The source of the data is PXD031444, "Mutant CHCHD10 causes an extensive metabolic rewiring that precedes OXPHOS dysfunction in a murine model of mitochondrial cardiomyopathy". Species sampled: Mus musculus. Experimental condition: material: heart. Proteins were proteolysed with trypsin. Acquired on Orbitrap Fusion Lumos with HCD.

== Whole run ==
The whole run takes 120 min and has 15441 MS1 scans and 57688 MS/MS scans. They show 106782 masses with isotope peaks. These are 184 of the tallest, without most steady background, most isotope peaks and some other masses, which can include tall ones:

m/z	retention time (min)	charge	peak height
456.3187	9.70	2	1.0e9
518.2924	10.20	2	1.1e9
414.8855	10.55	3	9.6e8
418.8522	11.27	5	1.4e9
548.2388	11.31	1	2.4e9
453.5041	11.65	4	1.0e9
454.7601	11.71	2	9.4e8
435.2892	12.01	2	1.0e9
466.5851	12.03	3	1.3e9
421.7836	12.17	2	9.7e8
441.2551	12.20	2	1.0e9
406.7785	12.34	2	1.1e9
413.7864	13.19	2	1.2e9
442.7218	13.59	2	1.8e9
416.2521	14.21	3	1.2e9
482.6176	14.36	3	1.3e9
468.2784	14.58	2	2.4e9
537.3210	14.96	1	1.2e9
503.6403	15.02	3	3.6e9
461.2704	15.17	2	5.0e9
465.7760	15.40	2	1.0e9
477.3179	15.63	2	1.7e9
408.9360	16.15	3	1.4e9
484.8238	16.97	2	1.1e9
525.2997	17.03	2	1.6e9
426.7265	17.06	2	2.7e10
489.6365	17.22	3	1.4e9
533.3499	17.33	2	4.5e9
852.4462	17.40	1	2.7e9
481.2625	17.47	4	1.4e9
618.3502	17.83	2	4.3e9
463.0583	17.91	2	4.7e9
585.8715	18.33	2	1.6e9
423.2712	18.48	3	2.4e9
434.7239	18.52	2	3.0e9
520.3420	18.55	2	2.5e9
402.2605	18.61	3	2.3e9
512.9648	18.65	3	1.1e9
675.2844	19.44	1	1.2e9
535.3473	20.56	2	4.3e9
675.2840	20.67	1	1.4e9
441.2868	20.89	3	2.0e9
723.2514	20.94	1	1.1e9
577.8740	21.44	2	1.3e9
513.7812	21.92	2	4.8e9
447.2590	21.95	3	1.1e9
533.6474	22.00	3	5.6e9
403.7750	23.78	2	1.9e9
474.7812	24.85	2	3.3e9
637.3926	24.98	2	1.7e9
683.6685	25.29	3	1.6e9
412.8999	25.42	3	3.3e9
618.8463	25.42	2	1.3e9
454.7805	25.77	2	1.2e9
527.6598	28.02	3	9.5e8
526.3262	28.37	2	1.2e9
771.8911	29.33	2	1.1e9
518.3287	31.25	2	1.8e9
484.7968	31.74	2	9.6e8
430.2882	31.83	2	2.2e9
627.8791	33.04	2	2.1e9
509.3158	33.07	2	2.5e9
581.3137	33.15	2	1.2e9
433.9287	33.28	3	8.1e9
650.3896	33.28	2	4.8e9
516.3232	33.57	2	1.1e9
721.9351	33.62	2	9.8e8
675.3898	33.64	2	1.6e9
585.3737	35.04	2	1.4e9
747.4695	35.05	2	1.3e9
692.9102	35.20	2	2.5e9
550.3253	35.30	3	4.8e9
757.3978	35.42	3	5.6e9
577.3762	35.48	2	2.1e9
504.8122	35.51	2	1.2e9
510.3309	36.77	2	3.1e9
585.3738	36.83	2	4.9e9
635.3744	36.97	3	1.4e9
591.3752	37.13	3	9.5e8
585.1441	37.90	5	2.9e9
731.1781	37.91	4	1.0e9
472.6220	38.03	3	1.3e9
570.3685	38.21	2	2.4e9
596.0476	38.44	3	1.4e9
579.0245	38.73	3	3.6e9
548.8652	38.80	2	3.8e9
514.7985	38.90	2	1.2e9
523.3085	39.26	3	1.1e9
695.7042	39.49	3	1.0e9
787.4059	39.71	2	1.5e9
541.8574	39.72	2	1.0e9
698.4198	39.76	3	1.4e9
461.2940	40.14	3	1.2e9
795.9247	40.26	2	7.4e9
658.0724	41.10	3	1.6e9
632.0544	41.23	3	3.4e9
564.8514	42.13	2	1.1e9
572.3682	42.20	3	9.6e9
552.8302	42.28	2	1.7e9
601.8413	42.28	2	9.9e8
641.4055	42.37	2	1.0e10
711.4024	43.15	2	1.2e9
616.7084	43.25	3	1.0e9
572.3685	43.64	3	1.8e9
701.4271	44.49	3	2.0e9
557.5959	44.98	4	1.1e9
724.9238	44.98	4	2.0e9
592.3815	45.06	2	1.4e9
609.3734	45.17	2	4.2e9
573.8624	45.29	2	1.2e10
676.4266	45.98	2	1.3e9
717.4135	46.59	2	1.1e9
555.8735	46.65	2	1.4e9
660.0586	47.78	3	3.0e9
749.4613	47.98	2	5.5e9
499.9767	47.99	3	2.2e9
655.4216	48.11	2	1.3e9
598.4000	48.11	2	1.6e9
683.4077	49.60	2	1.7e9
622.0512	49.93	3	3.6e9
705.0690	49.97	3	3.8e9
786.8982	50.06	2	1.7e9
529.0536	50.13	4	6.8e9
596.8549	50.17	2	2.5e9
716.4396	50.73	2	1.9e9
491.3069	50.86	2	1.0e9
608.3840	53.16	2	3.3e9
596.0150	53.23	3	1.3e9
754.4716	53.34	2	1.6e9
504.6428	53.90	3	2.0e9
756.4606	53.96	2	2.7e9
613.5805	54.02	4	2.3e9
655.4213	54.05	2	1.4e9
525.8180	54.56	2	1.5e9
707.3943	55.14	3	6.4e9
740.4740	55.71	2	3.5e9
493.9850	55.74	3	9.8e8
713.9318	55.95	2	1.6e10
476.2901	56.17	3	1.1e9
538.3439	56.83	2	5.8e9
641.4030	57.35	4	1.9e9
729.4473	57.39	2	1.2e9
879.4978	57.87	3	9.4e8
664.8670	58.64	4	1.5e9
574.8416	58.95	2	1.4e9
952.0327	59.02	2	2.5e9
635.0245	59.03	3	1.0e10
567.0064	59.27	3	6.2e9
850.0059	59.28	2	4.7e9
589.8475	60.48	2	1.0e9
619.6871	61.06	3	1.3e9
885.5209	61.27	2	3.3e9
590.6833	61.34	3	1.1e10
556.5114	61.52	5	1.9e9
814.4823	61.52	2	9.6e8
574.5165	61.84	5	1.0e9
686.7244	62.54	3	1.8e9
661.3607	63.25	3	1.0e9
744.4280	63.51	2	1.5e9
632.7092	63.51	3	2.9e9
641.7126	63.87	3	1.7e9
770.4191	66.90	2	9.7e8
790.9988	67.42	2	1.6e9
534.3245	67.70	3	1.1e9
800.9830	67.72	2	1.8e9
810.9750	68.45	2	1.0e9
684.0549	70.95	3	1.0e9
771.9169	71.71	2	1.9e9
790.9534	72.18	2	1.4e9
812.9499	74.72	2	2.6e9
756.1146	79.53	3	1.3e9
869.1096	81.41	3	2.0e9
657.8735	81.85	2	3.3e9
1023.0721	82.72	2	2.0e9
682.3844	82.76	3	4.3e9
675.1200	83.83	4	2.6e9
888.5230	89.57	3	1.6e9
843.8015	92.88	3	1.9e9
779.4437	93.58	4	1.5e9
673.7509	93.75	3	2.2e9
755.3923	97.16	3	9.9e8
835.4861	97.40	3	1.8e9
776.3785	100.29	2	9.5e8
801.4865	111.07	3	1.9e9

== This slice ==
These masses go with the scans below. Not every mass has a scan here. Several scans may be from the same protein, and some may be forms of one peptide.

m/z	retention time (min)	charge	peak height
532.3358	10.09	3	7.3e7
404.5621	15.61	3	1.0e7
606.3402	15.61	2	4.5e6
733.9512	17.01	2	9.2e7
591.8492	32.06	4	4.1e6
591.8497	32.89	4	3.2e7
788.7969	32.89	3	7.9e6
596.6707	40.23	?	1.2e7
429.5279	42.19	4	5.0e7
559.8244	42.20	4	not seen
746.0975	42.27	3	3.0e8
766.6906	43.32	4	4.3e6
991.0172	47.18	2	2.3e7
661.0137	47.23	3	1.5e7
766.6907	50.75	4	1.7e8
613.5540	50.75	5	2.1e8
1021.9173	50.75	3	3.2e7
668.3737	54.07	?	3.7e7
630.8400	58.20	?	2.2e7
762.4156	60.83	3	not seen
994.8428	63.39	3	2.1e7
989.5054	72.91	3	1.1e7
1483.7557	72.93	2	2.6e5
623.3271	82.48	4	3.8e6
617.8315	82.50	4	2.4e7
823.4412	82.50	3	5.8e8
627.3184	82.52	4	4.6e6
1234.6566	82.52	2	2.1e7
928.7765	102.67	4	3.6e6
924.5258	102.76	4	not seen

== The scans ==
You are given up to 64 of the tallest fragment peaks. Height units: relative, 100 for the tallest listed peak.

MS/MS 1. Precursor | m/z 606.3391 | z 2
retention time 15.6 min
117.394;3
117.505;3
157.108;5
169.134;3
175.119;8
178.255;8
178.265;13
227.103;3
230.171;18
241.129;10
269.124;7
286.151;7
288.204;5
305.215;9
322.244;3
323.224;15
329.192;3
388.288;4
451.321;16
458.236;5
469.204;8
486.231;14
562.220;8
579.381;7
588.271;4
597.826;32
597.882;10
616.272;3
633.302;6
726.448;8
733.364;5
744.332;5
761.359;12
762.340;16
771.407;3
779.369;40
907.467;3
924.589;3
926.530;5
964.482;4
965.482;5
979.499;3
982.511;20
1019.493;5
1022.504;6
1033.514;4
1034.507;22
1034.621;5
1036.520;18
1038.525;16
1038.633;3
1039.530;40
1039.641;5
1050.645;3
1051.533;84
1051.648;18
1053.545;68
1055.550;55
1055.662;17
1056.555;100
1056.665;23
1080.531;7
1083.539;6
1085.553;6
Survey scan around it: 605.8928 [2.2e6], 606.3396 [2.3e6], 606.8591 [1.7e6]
Ions assigned: y1 451.321 | y2 579.381 | y3 726.448 | y5 926.530 | b2 286.151 | b4 486.231 | b5 633.302 | b6 761.359 | b2-17 269.124 | b4-17 469.204 | b5-17 616.272 | b6-17 744.332 | a3 329.192 | a4 458.236 | a6 733.364 | prec-17^2 597.826 | tag ion 305.215
Rank 1: REAEFQK(tmtpro) (0.75)
Source protein: Myosin-6 (Myh6, Q02566) (or a close relative), if the peptide is right

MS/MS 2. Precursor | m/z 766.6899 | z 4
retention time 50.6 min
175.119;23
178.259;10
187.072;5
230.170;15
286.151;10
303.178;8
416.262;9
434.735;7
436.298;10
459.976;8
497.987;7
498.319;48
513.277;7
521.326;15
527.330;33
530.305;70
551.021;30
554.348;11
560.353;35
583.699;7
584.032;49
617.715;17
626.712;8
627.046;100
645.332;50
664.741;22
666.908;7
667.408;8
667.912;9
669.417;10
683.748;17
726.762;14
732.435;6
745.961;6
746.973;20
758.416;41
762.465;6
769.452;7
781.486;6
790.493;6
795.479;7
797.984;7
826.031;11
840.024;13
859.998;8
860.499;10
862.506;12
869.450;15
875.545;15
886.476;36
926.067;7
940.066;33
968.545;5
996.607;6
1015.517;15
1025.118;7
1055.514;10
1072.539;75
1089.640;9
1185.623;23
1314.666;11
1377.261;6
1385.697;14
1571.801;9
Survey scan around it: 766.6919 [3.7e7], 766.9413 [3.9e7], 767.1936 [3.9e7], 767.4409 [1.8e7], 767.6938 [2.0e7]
Ions assigned: y1 175.119 | y2 303.178 | y3 416.262 | y4 530.305 | y5 645.332 | y6 758.416 | y7 886.476 | y8 1015.517 | y9 1072.539 | y10 1185.623 | y11 1314.666 | y12 1385.697 | y14 1571.801 | b3^3 436.298 | b4^3 459.976 | b5^2 746.973 | b5^3 498.319 | b6^2 790.493 | b6^3 527.330 | b7^2 840.024 | b7^3 560.353 | b8^2 875.545 | b8^3 584.032 | b9^2 940.066 | b9^3 627.046 | b10^2 996.607 | b10^3 664.741 | b11^2 1025.118 | b11^3 683.748 | b12^2 1089.640 | b12^3 726.762 | b13^3 769.452 | y2-17 286.151 | y4-17 513.277 | y7-17 869.450 | y7-18^2 434.735 | y9-17 1055.514 | b6-18^2 781.486 | internal AD 187.072
Rank 1: (tmtpro)-K(tmtpro)K(tmtpro)HADSVAELGEQIDNLQR (0.99)
Source protein: Myosin-6 (Myh6, Q02566) (or a close relative)

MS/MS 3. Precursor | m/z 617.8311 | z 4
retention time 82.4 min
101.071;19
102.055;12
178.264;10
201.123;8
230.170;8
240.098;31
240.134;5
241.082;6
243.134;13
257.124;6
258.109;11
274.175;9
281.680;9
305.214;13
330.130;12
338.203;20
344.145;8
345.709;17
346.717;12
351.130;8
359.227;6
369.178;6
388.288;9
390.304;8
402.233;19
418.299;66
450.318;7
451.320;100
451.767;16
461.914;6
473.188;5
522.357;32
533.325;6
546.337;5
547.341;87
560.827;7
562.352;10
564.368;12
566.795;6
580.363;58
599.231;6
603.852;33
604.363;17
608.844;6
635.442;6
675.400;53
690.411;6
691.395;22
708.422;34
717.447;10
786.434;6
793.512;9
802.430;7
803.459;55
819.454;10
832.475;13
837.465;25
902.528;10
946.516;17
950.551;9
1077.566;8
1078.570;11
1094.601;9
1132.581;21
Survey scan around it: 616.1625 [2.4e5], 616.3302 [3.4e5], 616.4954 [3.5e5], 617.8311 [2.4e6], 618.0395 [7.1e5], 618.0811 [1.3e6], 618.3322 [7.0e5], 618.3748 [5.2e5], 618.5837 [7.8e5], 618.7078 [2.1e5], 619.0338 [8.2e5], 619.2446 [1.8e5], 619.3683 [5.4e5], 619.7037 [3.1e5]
Ions assigned: y1 451.320 | y2 580.363 | y3 708.422 | y4 837.465 | y5 950.551 | y7 1094.601 | b1 418.299 | b2 547.341 | b3 675.400 | b4 803.459 | b5 902.528 | b7 1132.581 | y2-18 562.352 | y2-18^2 281.680 | y3-18 690.411 | y3-17 691.395 | y3-18^2 345.709 | y4-18 819.454 | y7-17 1077.566 | b4-17 786.434 | a1 390.304 | internal SL 201.123 | internal EQ-18 240.098 | internal LE 243.134 | internal QQ 257.124 | internal EQ 258.109 | internal VDD 330.130 | internal DDL 344.145 | internal DDLE 473.188 | immonium Q 101.071 | immonium E 102.055 | tag ion 305.214
Rank 1: (tmtpro)-LEQQVDDLEGSLEQEK(tmtpro) (0.99)
Source protein: Myosin-6 (Myh6, Q02566) (or a close relative)

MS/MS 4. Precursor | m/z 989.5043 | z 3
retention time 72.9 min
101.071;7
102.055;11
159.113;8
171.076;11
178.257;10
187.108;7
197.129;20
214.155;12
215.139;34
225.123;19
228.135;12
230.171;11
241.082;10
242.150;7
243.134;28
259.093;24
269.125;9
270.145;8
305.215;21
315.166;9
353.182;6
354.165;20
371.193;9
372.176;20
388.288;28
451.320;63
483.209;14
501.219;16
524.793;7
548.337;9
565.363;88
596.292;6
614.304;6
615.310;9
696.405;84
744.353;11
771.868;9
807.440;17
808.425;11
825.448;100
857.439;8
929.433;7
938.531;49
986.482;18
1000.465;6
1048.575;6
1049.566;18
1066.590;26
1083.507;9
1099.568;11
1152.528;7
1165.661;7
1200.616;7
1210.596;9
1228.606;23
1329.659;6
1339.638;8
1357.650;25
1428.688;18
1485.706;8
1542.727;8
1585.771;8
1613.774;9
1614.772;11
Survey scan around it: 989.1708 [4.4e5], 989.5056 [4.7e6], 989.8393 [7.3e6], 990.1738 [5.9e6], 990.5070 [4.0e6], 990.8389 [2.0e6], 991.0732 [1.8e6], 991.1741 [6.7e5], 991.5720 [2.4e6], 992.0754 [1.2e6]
Ions assigned: y1 451.320 | y2 565.363 | y3 696.405 | y4 825.448 | y5 938.531 | y6 1066.590 | y7 1165.661 | b2 243.134 | b3 372.176 | b4 501.219 | b5 614.304 | b8 986.482 | b9 1099.568 | b10 1228.606 | b11 1357.650 | b12 1428.688 | b13 1485.706 | b14 1542.727 | b14^2 771.868 | b15 1613.774 | y2-17 548.337 | y4-18 807.440 | y4-17 808.425 | y6-18 1048.575 | y6-17 1049.566 | y6-18^2 524.793 | b2-18 225.123 | b3-18 354.165 | b4-18 483.209 | b5-18 596.292 | b10-18 1210.596 | b11-18 1339.638 | a1 102.055 | a2 215.139 | a10 1200.616 | a11 1329.659 | a15 1585.771 | internal SV-28 159.113 | internal SV 187.108 | internal QI-28 214.155 | internal VQ 228.135 | internal EE-18 241.082 | internal QI 242.150 | internal EE 259.093 | internal SVQ 315.166 | internal QIE-18 353.182 | internal QIE 371.193 | immonium Q 101.071 | tag ion 305.215 | b15 iso1 1614.772
Rank 1: ELEEISERLEEAGGATSVQIEMNK(tmtpro) (0.99)
Source protein: Myosin-6 (Myh6, Q02566) (or a close relative)

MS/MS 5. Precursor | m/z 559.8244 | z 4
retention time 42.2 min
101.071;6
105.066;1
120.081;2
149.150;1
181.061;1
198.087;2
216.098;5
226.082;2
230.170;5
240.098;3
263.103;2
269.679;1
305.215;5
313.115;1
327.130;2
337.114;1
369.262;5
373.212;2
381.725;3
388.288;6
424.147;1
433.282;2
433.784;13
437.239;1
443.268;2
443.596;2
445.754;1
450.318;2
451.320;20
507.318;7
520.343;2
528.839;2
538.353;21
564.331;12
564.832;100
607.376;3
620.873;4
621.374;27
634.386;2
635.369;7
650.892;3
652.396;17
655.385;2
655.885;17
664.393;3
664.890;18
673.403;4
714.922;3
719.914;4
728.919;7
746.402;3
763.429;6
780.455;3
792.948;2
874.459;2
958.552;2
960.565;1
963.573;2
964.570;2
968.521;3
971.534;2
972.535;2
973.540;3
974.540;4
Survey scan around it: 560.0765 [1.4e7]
Ions assigned: y1 451.320 | y2 538.353 | y2^2 269.679 | y3 652.396 | y4 780.455 | b1^2 369.262 | b2^2 433.784 | b3^2 507.318 | b4^2 564.832 | b5^2 621.374 | b6^2 664.890 | b7^2 728.919 | b8^2 792.948 | y2-18 520.343 | y3-18 634.386 | y3-17 635.369 | y4-17 763.429 | y4-18^2 381.725 | y5-18^2 445.754 | b6-18^2 655.885 | b7-18^2 719.914 | internal SQ-18 198.087 | internal SQ 216.098 | internal FD 263.103 | immonium Q 101.071 | immonium F 120.081 | tag ion 305.215
Rank 1: (tmtpro)-K(tmtpro)EFDISQQNSK(tmtpro) (0.99)
Source protein: Myosin-6 (Myh6, Q02566)

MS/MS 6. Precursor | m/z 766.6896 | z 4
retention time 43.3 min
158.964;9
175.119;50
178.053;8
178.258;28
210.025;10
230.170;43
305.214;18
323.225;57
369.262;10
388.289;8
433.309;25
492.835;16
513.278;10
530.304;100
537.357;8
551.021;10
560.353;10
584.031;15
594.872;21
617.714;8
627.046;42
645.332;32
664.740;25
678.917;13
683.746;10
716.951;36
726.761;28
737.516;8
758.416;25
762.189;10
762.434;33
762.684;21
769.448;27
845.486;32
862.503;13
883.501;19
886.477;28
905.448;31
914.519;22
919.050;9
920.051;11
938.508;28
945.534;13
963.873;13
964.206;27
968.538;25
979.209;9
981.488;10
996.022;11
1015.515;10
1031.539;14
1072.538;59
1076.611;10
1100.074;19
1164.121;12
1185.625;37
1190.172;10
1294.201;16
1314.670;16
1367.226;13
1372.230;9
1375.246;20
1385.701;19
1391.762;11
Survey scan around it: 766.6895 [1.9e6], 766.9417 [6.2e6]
The same precursor as scan 2, but 7 min earlier. Shared peaks include that scan's y5, y6, y7, y8, y9, y10, y11 and y12.
Ions assigned: y1 175.119 | y4 530.304 | y5 645.332 | y6 758.416 | y7 886.477 | y8 1015.515 | y9 1072.538 | y10 1185.625 | y11 1314.670 | y12 1385.701 | y18^2 1164.121 | b1 737.516 | b1^2 369.262 | b7^3 560.353 | b8^3 584.031 | b9^3 627.046 | b10^3 664.740 | b11^3 683.746 | b12^3 726.761 | b13^3 769.448 | b15^3 845.486 | b16^3 883.501 | b18^3 963.873 | y4-17 513.278 | prec-18^4 762.189 | prec-17^4 762.434 | tag ion 305.214 | prec-17^4 iso1 762.684 | b18^3 iso1 964.206
Rank 1: (tmtpro)-K(tmtpro)K(tmtpro)HADSVAELGEQIDNLQR (0.99)
Source protein: Myosin-6 (Myh6, Q02566) (or a close relative)

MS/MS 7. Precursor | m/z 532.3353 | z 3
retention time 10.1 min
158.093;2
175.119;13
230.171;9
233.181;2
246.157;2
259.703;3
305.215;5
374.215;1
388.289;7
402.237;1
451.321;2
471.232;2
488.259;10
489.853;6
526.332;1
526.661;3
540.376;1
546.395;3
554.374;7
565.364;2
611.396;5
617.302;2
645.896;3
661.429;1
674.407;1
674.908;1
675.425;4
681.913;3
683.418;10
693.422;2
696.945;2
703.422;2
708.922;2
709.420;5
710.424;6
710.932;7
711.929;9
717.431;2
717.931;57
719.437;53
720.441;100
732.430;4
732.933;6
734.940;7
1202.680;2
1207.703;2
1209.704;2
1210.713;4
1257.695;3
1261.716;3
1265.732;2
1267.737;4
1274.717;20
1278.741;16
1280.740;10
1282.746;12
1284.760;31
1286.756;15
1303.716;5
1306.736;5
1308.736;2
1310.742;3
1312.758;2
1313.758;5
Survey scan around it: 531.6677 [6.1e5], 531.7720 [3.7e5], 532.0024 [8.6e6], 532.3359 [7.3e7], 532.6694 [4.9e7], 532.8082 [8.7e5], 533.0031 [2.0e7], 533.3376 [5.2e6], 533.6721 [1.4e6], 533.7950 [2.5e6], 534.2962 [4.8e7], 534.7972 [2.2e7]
Ions assigned: y1 175.119 | y2 246.157 | y3 374.215 | y4 488.259 | y5 617.302 | b2 546.395 | b3^2 489.853 | b4^2 554.374 | b5^2 611.396 | b6^2 675.425 | y1-17 158.093 | y4-17 471.232 | prec-18^3 526.332 | prec-17^3 526.661 | tag ion 305.215
Rank 1: (tmtpro)-KLK(tmtpro)ENQAR (0.50); K(tmtpro)LK(tmtpro)ENQAR (0.35)
Source protein: Myosin-6 (Myh6, Q02566)

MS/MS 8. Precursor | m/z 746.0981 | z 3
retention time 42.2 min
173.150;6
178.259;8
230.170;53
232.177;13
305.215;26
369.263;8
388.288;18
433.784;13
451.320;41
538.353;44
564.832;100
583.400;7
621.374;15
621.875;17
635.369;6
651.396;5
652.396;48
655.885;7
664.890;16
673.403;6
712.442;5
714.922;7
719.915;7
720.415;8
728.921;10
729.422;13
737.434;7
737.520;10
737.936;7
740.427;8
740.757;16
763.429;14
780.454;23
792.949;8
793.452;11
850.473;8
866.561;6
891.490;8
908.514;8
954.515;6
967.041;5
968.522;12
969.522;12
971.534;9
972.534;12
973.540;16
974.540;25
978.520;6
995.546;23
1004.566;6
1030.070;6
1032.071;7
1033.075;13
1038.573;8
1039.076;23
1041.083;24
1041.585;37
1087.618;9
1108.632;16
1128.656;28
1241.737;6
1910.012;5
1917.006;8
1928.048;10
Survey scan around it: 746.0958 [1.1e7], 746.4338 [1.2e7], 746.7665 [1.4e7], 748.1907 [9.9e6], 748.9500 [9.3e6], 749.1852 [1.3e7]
The same neutral mass as scan 5, at another charge and at about the same time. Shared peaks include that scan's b5^2, b6^2, b7^2, b8^2, y1, y2, y3 and y4.
Ions assigned: y1 451.320 | y2 538.353 | y3 652.396 | y4 780.454 | y5 908.514 | y6 995.546 | y7 1108.632 | b1 737.520 | b1^2 369.263 | b2 866.561 | b2^2 433.784 | b4 1128.656 | b4^2 564.832 | b5 1241.737 | b5^2 621.374 | b6^2 664.890 | b7^2 728.921 | b8^2 792.949 | y3-17 635.369 | y4-17 763.429 | y5-17 891.490 | y6-17 978.520 | b6-18^2 655.885 | b7-18^2 719.915 | prec-17^3 740.427 | tag ion 305.215 | b5^2 iso1 621.875 | b7-18^2 iso1 720.415 | b7^2 iso1 729.422 | prec-17^3 iso1 740.757 | b8^2 iso1 793.452
Rank 1: (tmtpro)-K(tmtpro)EFDISQQNSK(tmtpro) (0.99)
Source protein: Myosin-6 (Myh6, Q02566)

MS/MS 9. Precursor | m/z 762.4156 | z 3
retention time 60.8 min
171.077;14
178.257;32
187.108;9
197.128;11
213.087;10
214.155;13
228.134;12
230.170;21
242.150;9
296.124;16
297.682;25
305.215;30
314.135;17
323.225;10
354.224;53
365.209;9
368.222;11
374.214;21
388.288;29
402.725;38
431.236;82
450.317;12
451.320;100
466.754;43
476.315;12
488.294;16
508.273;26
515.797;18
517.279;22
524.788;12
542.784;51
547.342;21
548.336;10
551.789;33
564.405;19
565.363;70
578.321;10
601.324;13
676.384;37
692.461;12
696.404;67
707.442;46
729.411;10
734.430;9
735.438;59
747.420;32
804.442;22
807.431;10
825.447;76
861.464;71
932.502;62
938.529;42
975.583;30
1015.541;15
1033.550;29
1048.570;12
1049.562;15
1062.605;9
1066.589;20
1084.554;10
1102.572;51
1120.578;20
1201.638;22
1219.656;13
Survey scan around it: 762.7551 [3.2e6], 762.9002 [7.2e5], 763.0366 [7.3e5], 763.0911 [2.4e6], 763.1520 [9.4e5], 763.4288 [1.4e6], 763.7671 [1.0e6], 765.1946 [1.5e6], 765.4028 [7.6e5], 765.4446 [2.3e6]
Relative to scan 4, this peptide measures about 681.27 Da lighter. Shared peaks include scan 4's y1, y2, y3, y4, y5 and y6. Moved by the same mass: that scan's b10 to 547.342 (b2 here), b11 to 676.384 (b3 here), b12 to 747.420 (b4 here), b13 to 804.442 (b5 here), b14 to 861.464 (b6 here).
Ions assigned: y1 451.320 | y2 565.363 | y3 696.404 | y4 825.447 | y5 938.529 | y6 1066.589 | b2 547.342 | b3 676.384 | b4 747.420 | b5 804.442 | b6 861.464 | b7 932.502 | b8 1033.550 | b9 1120.578 | b10 1219.656 | y2-17 548.336 | y4-18 807.431 | y6-18 1048.570 | y6-17 1049.562 | y6-18^2 524.788 | b4-18 729.411 | b8-18 1015.541 | b9-18 1102.572 | b10-18 1201.638 | internal SV 187.108 | internal QI-28 214.155 | internal VQ 228.134 | internal QI 242.150 | tag ion 305.215
Rank 1: (tmtpro)-LEEAGGATSVQIEMNK(tmtpro) (0.99)
Source protein: Myosin-6 (Myh6, Q02566) (or a close relative)

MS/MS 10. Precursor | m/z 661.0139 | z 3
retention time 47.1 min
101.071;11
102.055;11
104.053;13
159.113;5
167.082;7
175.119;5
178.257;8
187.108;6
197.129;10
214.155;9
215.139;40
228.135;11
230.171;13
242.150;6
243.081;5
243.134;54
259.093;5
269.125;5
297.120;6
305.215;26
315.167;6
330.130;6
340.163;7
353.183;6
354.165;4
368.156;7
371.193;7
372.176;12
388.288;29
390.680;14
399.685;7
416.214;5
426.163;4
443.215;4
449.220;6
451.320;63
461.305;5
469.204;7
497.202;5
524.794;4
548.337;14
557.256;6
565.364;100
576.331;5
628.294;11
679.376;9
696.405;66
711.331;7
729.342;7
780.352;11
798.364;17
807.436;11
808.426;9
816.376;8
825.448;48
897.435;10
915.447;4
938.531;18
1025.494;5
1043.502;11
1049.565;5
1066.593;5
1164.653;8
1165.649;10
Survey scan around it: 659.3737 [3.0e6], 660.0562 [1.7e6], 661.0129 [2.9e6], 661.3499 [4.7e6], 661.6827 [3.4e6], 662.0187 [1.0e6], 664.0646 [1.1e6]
Relative to scan 9, this peptide measures about 304.21 Da lighter. Recurring here: that scan's y1, y2, y3, y4, y5 and y6. Moved by the same mass: that scan's b2 to 243.134, b3 to 372.176, b4 to 443.215, b6 to 557.256, b7 to 628.294.
Ions assigned: y1 451.320 | y2 565.364 | y3 696.405 | y4 825.448 | y5 938.531 | y6 1066.593 | y7 1165.649 | b2 243.134 | b3 372.176 | b4 443.215 | b6 557.256 | b7 628.294 | b8 729.342 | b9 816.376 | b10 915.447 | b11 1043.502 | y2-17 548.337 | y3-17 679.376 | y4-18 807.436 | y4-17 808.426 | y6-17 1049.565 | y6-18^2 524.794 | b3-18 354.165 | b8-18 711.331 | b9-18 798.364 | b10-18 897.435 | b11-18 1025.494 | a2 215.139 | internal SV-28 159.113 | internal SV 187.108 | internal QI-28 214.155 | internal VQ 228.135 | internal QI 242.150 | internal EE 259.093 | internal SVQ 315.167 | internal EEA 330.130 | internal QIE-18 353.183 | internal QIE 371.193 | internal TSVQ 416.214 | immonium Q 101.071 | immonium E 102.055 | immonium M 104.053 | tag ion 305.215
Rank 1: LEEAGGATSVQIEMNK(tmtpro) (0.99)
Source protein: Myosin-6 (Myh6, Q02566) (or a close relative)

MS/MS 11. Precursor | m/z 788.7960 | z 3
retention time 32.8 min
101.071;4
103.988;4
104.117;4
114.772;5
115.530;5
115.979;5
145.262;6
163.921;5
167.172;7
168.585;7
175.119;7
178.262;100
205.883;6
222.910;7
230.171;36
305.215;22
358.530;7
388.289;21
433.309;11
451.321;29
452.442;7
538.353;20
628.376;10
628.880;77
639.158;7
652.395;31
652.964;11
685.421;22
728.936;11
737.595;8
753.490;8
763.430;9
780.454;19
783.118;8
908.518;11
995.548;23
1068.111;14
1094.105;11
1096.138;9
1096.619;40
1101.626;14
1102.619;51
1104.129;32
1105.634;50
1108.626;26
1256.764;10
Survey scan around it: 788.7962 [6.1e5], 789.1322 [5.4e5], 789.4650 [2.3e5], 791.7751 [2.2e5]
Compared with scan 8, this peptide measures about 128.09 Da heavier. Recurring here: scan 8's y1, y2, y3, y4, y5, y6 and y7. Moved by the same mass, divided by the ion's charge: that scan's b4 to 1256.764 (b5 here), b4^2 to 628.880 (b5^2 here), b5^2 to 685.421 (b6^2 here), b6^2 to 728.936 (b7^2 here).
Ions assigned: y1 451.321 | y2 538.353 | y3 652.395 | y4 780.454 | y5 908.518 | y6 995.548 | y7 1108.626 | b1 433.309 | b5 1256.764 | b5^2 628.880 | b6^2 685.421 | b7^2 728.936 | y4-17 763.430 | prec-17^3 783.118 | immonium Q 101.071 | tag ion 305.215
Rank 1: (tmtpro)-KK(tmtpro)EFDISQQNSK(tmtpro) (0.95); K(tmtpro)K(tmtpro)EFDISQQNSK(tmtpro) (0.05)
Source protein: Myosin-6 (Myh6, Q02566)

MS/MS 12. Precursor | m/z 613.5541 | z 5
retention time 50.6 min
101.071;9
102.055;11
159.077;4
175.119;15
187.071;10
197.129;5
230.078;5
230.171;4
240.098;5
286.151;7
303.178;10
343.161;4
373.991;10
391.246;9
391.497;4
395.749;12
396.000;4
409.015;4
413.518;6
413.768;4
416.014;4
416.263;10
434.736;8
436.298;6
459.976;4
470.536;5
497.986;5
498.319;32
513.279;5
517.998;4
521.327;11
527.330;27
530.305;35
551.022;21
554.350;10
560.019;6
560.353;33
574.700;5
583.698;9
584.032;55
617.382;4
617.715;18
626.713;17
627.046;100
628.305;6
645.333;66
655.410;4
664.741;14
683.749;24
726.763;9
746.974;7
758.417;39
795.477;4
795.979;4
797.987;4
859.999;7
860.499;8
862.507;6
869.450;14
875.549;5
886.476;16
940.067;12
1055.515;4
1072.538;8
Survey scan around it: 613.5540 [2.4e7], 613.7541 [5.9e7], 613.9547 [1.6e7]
The same neutral mass as scan 2, in a different charge state and at about the same time. Recurring here: that scan's y1, y2, y3, y4, y5, y6, y7 and y9.
Ions assigned: y1 175.119 | y2 303.178 | y3 416.263 | y4 530.305 | y5 645.333 | y6 758.417 | y7 886.476 | y9 1072.538 | b3^3 436.298 | b4^3 459.976 | b5^2 746.974 | b5^3 498.319 | b6^3 527.330 | b7^3 560.353 | b8^2 875.549 | b8^3 584.032 | b9^2 940.067 | b9^3 627.046 | b10^3 664.741 | b11^3 683.749 | b12^3 726.763 | y2-17 286.151 | y4-17 513.279 | y5-17 628.305 | y7-17 869.450 | y7-18^2 434.736 | y9-17 1055.515 | internal AD-28 159.077 | internal AD 187.071 | internal DN 230.078 | internal IDN 343.161 | immonium Q 101.071 | immonium E 102.055
Rank 1: (tmtpro)-K(tmtpro)K(tmtpro)HADSVAELGEQIDNLQR (0.99)
Source protein: Myosin-6 (Myh6, Q02566) (or a close relative)

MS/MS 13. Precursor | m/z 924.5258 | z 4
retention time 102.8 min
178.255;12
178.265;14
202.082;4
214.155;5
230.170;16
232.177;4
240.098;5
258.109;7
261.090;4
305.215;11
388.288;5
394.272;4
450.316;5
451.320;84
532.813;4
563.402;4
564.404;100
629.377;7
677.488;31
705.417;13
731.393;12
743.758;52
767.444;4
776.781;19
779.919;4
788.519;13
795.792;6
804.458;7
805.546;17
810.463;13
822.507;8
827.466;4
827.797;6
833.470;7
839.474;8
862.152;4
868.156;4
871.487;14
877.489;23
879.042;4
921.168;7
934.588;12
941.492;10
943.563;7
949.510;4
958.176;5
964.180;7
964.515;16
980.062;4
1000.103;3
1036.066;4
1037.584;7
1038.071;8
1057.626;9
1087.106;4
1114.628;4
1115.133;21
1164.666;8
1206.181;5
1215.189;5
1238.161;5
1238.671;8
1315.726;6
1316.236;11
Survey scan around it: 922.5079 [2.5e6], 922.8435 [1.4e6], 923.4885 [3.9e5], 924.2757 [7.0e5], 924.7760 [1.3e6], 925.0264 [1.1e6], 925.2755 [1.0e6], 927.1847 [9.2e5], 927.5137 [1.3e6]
Ions assigned: y1 451.320 | y2 564.404 | y3 677.488 | y4 805.546 | y5 934.588 | y17^2 1316.236 | b4^2 532.813 | b6^2 822.507 | b7^2 879.042 | b8^2 943.563 | b8^3 629.377 | b9^2 1000.103 | b10^2 1057.626 | b10^3 705.417 | b11^2 1115.133 | b11^3 743.758 | b12^2 1164.666 | b12^3 776.781 | b13^2 1215.189 | b13^3 810.463 | b14^3 839.474 | b15^2 1315.726 | b15^3 877.489 | b16^3 921.168 | b17^3 964.180 | y4-17 788.519 | b13-18^2 1206.181 | internal SN 202.082 | internal EQ-18 240.098 | internal EQ 258.109 | internal ME 261.090 | tag ion 305.215 | b17^3 iso1 964.515
Rank 1: (tmtpro)-EK(tmtpro)S(-h2o)EFK(tmtpro)LELDDVTSNMEQIIK(tmtpro) (0.30); (tmtpro)-E(-h2o)K(tmtpro)SEFK(tmtpro)LELDDVTSNMEQIIK(tmtpro) (0.30); (tmtpro)-EK(tmtpro)SE(-h2o)FK(tmtpro)LELDDVTSNMEQIIK(tmtpro) (0.30)
Source protein: Myosin-6 (Myh6, Q02566) (or a close relative)

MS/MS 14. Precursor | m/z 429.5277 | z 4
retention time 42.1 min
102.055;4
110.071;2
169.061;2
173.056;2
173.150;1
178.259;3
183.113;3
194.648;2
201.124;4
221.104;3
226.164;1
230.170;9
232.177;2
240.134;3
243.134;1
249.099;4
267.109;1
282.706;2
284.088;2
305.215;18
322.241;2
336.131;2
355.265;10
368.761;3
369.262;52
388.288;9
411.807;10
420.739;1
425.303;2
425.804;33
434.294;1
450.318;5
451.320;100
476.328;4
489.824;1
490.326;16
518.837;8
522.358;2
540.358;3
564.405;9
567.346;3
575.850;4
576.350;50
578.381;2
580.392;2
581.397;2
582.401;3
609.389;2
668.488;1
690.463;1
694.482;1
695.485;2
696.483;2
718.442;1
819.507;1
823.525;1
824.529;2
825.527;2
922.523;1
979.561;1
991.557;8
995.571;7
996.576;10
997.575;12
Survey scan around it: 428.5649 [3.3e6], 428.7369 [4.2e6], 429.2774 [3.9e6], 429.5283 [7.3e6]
Ions assigned: y1 451.320 | y1^2 226.164 | y2 564.405 | y2^2 282.706 | b1^2 369.262 | b2^2 425.804 | b3^2 490.326 | b4^2 518.837 | b5^2 576.350 | y1-17 434.294 | y4-18 718.442 | b5-18^2 567.346 | internal GD 173.056 | internal LE 243.134 | immonium E 102.055 | tag ion 305.215
Rank 1: (tmtpro)-K(tmtpro)LEGDLK(tmtpro) (0.50); (tmtpro)-K(tmtpro)LEGDIK(tmtpro) (0.50)
Source protein: Myosin-6 (Myh6, Q02566) (or a close relative)

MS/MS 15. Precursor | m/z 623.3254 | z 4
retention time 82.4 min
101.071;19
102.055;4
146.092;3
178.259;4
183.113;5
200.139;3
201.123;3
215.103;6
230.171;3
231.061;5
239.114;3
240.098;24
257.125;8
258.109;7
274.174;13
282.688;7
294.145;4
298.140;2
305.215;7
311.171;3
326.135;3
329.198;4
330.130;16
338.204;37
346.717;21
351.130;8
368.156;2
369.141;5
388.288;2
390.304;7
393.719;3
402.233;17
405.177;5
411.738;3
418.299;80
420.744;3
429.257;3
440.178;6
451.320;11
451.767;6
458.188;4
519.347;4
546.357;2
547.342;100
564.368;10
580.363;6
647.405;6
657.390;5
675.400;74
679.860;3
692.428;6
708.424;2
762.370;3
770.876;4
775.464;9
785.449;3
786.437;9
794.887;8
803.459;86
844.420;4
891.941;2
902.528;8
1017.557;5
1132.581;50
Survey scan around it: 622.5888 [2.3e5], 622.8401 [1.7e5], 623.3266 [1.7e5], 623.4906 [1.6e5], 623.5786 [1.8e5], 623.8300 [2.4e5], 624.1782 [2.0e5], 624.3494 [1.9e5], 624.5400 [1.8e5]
Relative to scan 3, this peptide measures about 21.98 Da heavier. The peaks in common include scan 3's b2, b3, b4, b5, b7, y1, y2 and y3.
Ions assigned: y1 451.320 | y2 580.363 | y3 708.424 | y9^2 679.860 | y11^2 794.887 | y12^2 844.420 | b1 418.299 | b2 547.342 | b3 675.400 | b4 803.459 | b5 902.528 | b6 1017.557 | b7 1132.581 | b3-18 657.390 | b4-18 785.449 | b4-17 786.437 | a1 390.304 | a2 519.347 | a3 647.405 | a4 775.464 | internal SL-18 183.113 | internal SL 201.123 | internal VD 215.103 | internal DD 231.061 | internal EQ-18 240.098 | internal QQ 257.125 | internal EQ 258.109 | internal VDD 330.130 | internal QVDD 458.188 | immonium Q 101.071 | immonium E 102.055 | tag ion 305.215
Rank 1: (tmtpro)-LEQQVDDLEGSLEQEK(tmtpro) + a sodium ion in place of a proton (+21.982 Da) (site open) (0.90)
Source protein: Myosin-6 (Myh6, Q02566) (or a close relative)

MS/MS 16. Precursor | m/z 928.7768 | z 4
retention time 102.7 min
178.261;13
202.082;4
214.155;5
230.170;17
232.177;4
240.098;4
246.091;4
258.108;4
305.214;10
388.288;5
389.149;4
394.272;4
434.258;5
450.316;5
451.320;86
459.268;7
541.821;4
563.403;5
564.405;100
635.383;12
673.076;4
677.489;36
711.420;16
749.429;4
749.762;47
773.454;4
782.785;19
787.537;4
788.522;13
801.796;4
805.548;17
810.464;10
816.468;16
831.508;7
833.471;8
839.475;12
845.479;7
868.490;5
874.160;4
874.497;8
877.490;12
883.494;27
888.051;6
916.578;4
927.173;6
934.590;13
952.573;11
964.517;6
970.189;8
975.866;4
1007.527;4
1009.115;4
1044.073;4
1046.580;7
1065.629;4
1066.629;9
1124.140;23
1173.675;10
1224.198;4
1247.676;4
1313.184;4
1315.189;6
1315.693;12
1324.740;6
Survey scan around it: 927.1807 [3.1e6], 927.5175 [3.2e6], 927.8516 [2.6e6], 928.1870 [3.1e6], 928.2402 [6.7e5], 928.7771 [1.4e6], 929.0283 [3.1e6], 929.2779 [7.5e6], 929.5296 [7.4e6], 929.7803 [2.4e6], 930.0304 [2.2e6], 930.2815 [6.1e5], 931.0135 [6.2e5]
Ions assigned: y1 451.320 | y2 564.405 | y3 677.489 | y4 805.548 | y5 934.590 | b1 434.258 | b4^2 541.821 | b6^2 831.508 | b7^2 888.051 | b8^2 952.573 | b8^3 635.383 | b9^2 1009.115 | b9^3 673.076 | b10^2 1066.629 | b10^3 711.420 | b11^2 1124.140 | b11^3 749.762 | b12^2 1173.675 | b12^3 782.785 | b13^2 1224.198 | b13^3 816.468 | b14^3 845.479 | y4-18 787.537 | y4-17 788.522 | y5-18 916.578 | y8-18 1247.676 | internal EQ-18 240.098 | internal EQ 258.108 | tag ion 305.214
Rank 1: (tmtpro)-EK(tmtpro)SEFK(tmtpro)LELDDVTSN(-nh3)M(ox)EQIIK(tmtpro) (0.40)
Source protein: Myosin-6 (Myh6, Q02566) (or a close relative), if the peptide is right

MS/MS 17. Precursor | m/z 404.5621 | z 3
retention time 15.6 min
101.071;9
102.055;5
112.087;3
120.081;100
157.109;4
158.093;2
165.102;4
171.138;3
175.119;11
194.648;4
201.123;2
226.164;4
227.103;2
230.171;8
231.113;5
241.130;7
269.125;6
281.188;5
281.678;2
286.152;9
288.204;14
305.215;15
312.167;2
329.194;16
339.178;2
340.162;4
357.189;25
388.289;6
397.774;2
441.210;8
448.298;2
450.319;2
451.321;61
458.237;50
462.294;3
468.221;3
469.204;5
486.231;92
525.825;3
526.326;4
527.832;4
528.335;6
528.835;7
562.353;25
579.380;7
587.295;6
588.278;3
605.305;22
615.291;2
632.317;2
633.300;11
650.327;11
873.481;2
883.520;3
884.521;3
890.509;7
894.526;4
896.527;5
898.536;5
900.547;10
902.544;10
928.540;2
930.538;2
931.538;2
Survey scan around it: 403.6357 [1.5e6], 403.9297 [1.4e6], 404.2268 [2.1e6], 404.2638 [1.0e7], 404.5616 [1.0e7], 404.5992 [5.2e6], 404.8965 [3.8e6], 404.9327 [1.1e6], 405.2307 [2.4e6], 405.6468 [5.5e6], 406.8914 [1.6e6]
Ions assigned: y1 451.321 | y1^2 226.164 | y2 579.380 | b2 286.152 | b3 357.189 | b4 486.231 | b5 633.300 | y2-17 562.353 | y2-17^2 281.678 | b2-17 269.125 | b3-18 339.178 | b3-17 340.162 | b4-18 468.221 | b4-17 469.204 | b5-18 615.291 | a3 329.194 | a4 458.237 | a5 605.305 | immonium Q 101.071 | immonium E 102.055 | immonium R-17 112.087 | immonium F 120.081 | tag ion 305.215
Rank 1: REAEFQK(tmtpro) (0.98)
Source protein: Myosin-6 (Myh6, Q02566) (or a close relative)

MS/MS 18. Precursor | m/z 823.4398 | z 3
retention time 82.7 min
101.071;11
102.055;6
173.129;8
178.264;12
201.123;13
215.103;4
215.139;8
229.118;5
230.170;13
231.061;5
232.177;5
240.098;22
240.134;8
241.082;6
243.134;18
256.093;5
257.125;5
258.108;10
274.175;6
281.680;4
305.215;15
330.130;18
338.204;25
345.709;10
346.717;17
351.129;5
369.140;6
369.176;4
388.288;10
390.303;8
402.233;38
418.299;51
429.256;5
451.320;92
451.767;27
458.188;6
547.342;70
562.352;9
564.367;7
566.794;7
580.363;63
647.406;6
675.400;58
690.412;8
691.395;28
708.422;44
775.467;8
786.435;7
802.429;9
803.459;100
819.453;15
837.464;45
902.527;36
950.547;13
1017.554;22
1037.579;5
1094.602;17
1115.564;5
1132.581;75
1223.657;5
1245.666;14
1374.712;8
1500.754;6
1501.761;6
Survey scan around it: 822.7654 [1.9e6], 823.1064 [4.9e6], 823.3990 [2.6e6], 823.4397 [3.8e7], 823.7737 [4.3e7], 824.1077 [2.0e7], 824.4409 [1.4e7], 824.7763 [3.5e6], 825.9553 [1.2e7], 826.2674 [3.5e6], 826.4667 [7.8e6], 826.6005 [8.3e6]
The same neutral mass as scan 3, at another charge and at about the same time. The peaks in common include scan 3's b5, b7, y1, y2, y3, y4, y5 and y7.
Ions assigned: y1 451.320 | y2 580.363 | y3 708.422 | y4 837.464 | y5 950.547 | y6 1037.579 | y7 1094.602 | b1 418.299 | b2 547.342 | b3 675.400 | b4 803.459 | b5 902.527 | b6 1017.554 | b7 1132.581 | b8 1245.666 | b9 1374.712 | y2-18 562.352 | y2-18^2 281.680 | y3-18 690.412 | y3-17 691.395 | y3-18^2 345.709 | y4-18 819.453 | b4-17 786.435 | b7-17 1115.564 | b11-18 1500.754 | a1 390.303 | a3 647.406 | a4 775.467 | internal SL-28 173.129 | internal SL 201.123 | internal VD 215.103 | internal LE-28 215.139 | internal DL 229.118 | internal DD 231.061 | internal EQ-18 240.098 | internal LE 243.134 | internal QQ 257.125 | internal EQ 258.108 | internal VDD 330.130 | internal QVDD 458.188 | immonium Q 101.071 | immonium E 102.055 | tag ion 305.215 | b11-18 iso1 1501.761
Rank 1: (tmtpro)-LEQQVDDLEGSLEQEK(tmtpro) (0.99)
Source protein: Myosin-6 (Myh6, Q02566) (or a close relative)

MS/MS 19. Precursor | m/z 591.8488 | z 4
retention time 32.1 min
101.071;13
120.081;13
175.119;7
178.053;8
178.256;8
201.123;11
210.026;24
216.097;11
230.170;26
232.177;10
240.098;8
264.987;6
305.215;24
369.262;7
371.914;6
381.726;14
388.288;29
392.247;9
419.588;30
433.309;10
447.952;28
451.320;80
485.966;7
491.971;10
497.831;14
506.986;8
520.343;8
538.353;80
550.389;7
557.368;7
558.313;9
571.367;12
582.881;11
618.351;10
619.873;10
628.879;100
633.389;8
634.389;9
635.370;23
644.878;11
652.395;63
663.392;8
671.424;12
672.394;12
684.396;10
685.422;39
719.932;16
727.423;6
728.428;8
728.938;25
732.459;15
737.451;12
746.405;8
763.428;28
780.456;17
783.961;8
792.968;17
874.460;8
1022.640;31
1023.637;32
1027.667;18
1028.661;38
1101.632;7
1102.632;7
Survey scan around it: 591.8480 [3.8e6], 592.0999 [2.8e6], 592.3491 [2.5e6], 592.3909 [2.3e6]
Same neutral mass as scan 11, at another charge. Recurring here: that scan's b1, b5^2, b6^2, b7^2, y1, y2, y3 and y4.
Ions assigned: y1 451.320 | y2 538.353 | y3 652.395 | y4 780.456 | b1 433.309 | b3^2 497.831 | b4^2 571.367 | b5^2 628.879 | b5^3 419.588 | b6^2 685.422 | b7^2 728.938 | b8^2 792.968 | y2-18 520.343 | y3-18 634.389 | y3-17 635.370 | y4-17 763.428 | y4-18^2 381.726 | b5-18^2 619.873 | b7-18^2 719.932 | b8-18^2 783.961 | internal IS 201.123 | internal SQ 216.097 | immonium Q 101.071 | immonium F 120.081 | tag ion 305.215
Rank 1: (tmtpro)-KK(tmtpro)EFDISQQNSK(tmtpro) (0.95)
Source protein: Myosin-6 (Myh6, Q02566)

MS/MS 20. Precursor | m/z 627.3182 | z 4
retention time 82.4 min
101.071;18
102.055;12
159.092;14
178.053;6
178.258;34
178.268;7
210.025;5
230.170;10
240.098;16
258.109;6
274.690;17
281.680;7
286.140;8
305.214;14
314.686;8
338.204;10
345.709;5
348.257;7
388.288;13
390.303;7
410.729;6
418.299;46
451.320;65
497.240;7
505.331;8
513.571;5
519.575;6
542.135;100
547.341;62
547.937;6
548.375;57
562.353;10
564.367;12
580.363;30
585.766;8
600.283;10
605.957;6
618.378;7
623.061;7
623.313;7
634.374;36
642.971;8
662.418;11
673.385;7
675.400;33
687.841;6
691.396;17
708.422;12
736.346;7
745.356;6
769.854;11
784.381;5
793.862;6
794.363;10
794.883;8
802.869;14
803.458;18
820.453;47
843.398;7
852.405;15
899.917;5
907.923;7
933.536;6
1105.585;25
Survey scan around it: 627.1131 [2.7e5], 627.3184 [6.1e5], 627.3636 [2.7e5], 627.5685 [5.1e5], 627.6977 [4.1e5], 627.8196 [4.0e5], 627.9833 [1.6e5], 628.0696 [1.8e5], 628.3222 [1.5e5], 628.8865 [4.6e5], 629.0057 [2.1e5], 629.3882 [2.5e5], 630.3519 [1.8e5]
Compared with scan 18, this peptide measures about 37.95 Da heavier. Shared peaks include that scan's b1, b2, b3, b4, y1, y2 and y3.
Ions assigned: y1 451.320 | y2 580.363 | y3 708.422 | y9^2 687.841 | y10^2 745.356 | y11^2 802.869 | y12^2 852.405 | b1 418.299 | b2 547.341 | b3 675.400 | b4 803.458 | y2-18 562.353 | y2-18^2 281.680 | y3-17 691.396 | y3-18^2 345.709 | y10-18^2 736.346 | y11-18^2 793.862 | y11-17^2 794.363 | y12-18^2 843.398 | y13-17^2 907.923 | a1 390.303 | prec-17^4 623.061 | internal EQ-18 240.098 | internal EQ 258.109 | immonium Q 101.071 | immonium E 102.055 | tag ion 305.214 | prec-17^4 iso1 623.313
Rank 1: (tmtpro)-LEQQVDDLEGSLEQEK(tmtpro) with a calcium ion in place of two protons (+37.947 Da); the site is not settled (0.90)
Source protein: Myosin-6 (Myh6, Q02566) (or a close relative)

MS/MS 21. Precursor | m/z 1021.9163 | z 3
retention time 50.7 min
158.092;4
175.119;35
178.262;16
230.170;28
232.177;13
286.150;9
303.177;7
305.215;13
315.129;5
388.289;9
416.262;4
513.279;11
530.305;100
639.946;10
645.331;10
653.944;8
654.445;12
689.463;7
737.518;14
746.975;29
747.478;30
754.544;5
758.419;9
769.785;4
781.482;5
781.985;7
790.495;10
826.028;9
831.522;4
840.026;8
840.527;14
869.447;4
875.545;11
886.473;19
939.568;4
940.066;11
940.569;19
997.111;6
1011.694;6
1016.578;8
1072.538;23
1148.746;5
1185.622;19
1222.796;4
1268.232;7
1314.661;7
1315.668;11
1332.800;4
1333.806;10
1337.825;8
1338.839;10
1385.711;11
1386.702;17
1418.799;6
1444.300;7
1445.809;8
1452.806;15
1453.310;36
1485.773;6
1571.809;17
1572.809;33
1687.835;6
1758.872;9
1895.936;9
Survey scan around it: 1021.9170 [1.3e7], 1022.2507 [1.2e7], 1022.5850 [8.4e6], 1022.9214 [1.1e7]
The same neutral mass as scan 6, in a different charge state, but 7 min later. Recurring here: that scan's y4, y5, y6, y7, y9, y10, y11 and y12.
Ions assigned: y1 175.119 | y2 303.177 | y3 416.262 | y4 530.305 | y5 645.331 | y6 758.419 | y7 886.473 | y9 1072.538 | y10 1185.622 | y11 1314.661 | y12 1385.711 | y14 1571.809 | b1 737.518 | b3^2 653.944 | b4^2 689.463 | b5^2 746.975 | b6^2 790.495 | b7^2 840.026 | b8^2 875.545 | b9^2 940.066 | y1-17 158.092 | y2-17 286.150 | y4-17 513.279 | y7-17 869.447 | b6-18^2 781.482 | b6-17^2 781.985 | internal GEQ 315.129 | tag ion 305.215 | b3^2 iso1 654.445 | b5^2 iso1 747.478 | b7^2 iso1 840.527 | b9^2 iso1 940.569 | y12 iso1 1386.702
Rank 1: (tmtpro)-K(tmtpro)K(tmtpro)HADSVAELGEQIDNLQR (0.99)
Source protein: Myosin-6 (Myh6, Q02566) (or a close relative)

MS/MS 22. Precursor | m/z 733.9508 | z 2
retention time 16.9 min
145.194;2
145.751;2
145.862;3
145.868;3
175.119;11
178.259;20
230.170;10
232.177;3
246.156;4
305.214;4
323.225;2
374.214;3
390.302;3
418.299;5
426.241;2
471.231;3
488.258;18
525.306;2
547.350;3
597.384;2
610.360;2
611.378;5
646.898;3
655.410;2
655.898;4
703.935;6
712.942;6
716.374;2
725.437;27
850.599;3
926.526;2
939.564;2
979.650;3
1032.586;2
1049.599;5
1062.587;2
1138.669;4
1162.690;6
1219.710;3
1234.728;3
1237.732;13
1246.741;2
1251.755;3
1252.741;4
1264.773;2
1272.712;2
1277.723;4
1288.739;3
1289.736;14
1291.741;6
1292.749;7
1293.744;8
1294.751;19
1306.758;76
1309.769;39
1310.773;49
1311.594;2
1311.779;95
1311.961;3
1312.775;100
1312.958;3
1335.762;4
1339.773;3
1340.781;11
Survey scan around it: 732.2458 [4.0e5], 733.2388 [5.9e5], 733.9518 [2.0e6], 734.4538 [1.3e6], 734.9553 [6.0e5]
Ions assigned: y1 175.119 | y2 246.156 | y3 374.214 | y4 488.258 | y6 1049.599 | y6^2 525.306 | b1 418.299 | b2 850.599 | b3 979.650 | b4^2 547.350 | b5^2 611.378 | b6^2 646.898 | y4-17 471.231 | y6-17 1032.586 | a1 390.302 | prec-17^2 725.437 | tag ion 305.214
Rank 1: (tmtpro)-LK(tmtpro)ENQAR (0.90)
Source protein: Myosin-6 (Myh6, Q02566)

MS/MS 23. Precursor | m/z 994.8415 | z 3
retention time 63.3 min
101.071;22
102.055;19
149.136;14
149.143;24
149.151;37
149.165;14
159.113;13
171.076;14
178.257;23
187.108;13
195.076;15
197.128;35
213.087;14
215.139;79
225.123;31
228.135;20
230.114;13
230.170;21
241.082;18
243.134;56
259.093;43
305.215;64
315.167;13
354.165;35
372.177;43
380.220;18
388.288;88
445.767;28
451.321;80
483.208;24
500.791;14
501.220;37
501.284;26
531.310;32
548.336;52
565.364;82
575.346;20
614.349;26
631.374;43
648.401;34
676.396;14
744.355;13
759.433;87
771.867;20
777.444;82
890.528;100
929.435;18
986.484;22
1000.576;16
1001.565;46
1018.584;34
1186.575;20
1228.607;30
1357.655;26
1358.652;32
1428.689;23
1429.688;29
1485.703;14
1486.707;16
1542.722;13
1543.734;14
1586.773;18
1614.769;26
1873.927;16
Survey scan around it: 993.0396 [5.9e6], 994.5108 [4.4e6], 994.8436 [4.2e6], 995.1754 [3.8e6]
Relative to scan 4, this peptide measures about 16.01 Da heavier. The peaks in common include scan 4's b10, b11, b12, b13, b14, b14^2, y1 and y2.
Ions assigned: y1 451.321 | y2 565.364 | b2 243.134 | b3 372.177 | b4 501.220 | b8 986.484 | b10 1228.607 | b11 1357.655 | b12 1428.689 | b13 1485.703 | b14 1542.722 | b14^2 771.867 | y2-17 548.336 | y3-64 648.401 | y4-64 777.444 | y5-64 890.528 | y6-64 1018.584 | b2-18 225.123 | b3-18 354.165 | b4-18 483.208 | a1 102.055 | a2 215.139 | internal GAT 230.114 | internal SVQ 315.167 | immonium Q 101.071 | tag ion 305.215 | b11 iso1 1358.652 | b12 iso1 1429.688 | b13 iso1 1486.707 | b14 iso1 1543.734
Rank 1: ELEEISERLEEAGGATSVQIEM(ox)NK(tmtpro) (0.90)
Source protein: Myosin-6 (Myh6, Q02566) (or a close relative)

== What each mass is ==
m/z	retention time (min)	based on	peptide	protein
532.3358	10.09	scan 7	(tmtpro)-KLK(tmtpro)ENQAR (site uncertain)	Myh6
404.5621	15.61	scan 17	REAEFQK(tmtpro)	Myh6 (or a close relative)
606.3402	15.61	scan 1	REAEFQK(tmtpro) (uncertain)	Myh6 (or a close relative), if the peptide is right
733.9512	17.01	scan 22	(tmtpro)-LK(tmtpro)ENQAR	Myh6
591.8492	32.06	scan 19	(tmtpro)-KK(tmtpro)EFDISQQNSK(tmtpro)	Myh6
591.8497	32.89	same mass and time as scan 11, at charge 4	(tmtpro)-KK(tmtpro)EFDISQQNSK(tmtpro) (site uncertain)	Myh6
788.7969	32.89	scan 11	(tmtpro)-KK(tmtpro)EFDISQQNSK(tmtpro) (site uncertain)	Myh6
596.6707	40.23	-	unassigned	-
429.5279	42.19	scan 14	(tmtpro)-K(tmtpro)LEGDLK(tmtpro) (I or L uncertain)	Myh6 (or a close relative)
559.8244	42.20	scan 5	(tmtpro)-K(tmtpro)EFDISQQNSK(tmtpro)	Myh6
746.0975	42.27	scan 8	(tmtpro)-K(tmtpro)EFDISQQNSK(tmtpro)	Myh6
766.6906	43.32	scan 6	(tmtpro)-K(tmtpro)K(tmtpro)HADSVAELGEQIDNLQR	Myh6 (or a close relative)
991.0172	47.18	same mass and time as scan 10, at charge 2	LEEAGGATSVQIEMNK(tmtpro)	Myh6 (or a close relative)
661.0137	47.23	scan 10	LEEAGGATSVQIEMNK(tmtpro)	Myh6 (or a close relative)
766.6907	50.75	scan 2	(tmtpro)-K(tmtpro)K(tmtpro)HADSVAELGEQIDNLQR	Myh6 (or a close relative)
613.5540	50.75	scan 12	(tmtpro)-K(tmtpro)K(tmtpro)HADSVAELGEQIDNLQR	Myh6 (or a close relative)
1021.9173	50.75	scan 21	(tmtpro)-K(tmtpro)K(tmtpro)HADSVAELGEQIDNLQR	Myh6 (or a close relative)
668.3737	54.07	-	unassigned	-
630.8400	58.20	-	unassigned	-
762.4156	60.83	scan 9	(tmtpro)-LEEAGGATSVQIEMNK(tmtpro)	Myh6 (or a close relative)
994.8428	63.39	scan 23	ELEEISERLEEAGGATSVQIEM(ox)NK(tmtpro)	Myh6 (or a close relative)
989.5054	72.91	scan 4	ELEEISERLEEAGGATSVQIEMNK(tmtpro)	Myh6 (or a close relative)
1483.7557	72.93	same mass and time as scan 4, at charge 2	ELEEISERLEEAGGATSVQIEMNK(tmtpro)	Myh6 (or a close relative)
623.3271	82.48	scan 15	(tmtpro)-LEQQVDDLEGSLEQEK(tmtpro) with a sodium ion in place of a proton (+21.982 Da) (unlocalised)	Myh6 (or a close relative)
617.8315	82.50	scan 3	(tmtpro)-LEQQVDDLEGSLEQEK(tmtpro)	Myh6 (or a close relative)
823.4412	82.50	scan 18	(tmtpro)-LEQQVDDLEGSLEQEK(tmtpro)	Myh6 (or a close relative)
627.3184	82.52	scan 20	(tmtpro)-LEQQVDDLEGSLEQEK(tmtpro) + a calcium ion in place of two protons (+37.947 Da) (site open)	Myh6 (or a close relative)
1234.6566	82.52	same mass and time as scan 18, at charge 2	(tmtpro)-LEQQVDDLEGSLEQEK(tmtpro)	Myh6 (or a close relative)
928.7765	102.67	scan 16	(tmtpro)-EK(tmtpro)SEFK(tmtpro)LELDDVTSN(-nh3)M(ox)EQIIK(tmtpro) (only a guess)	Myh6 (or a close relative), if the peptide is right
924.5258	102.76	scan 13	(tmtpro)-EK(tmtpro)S(-h2o)EFK(tmtpro)LELDDVTSNMEQIIK(tmtpro) (site uncertain)	Myh6 (or a close relative)

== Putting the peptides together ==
- Scans 2, 3, 4, 5, 6, 7, 8, 9, 10, 11, 12, 13, 14, 15, 17, 18, 19, 20, 21, 22 and 23: 11 peptides of Myosin-6 (Myh6, Q02566). These scans cover residues 1029-1044, 1056-1062, 1084-1095, 1109-1116, 1144-1167, 1169-1175, 1196-1214 and 1222-1242 of its 1938 residues. 7 of the peptides could also come from a close relative. Scans 1 and 16 may belong here too.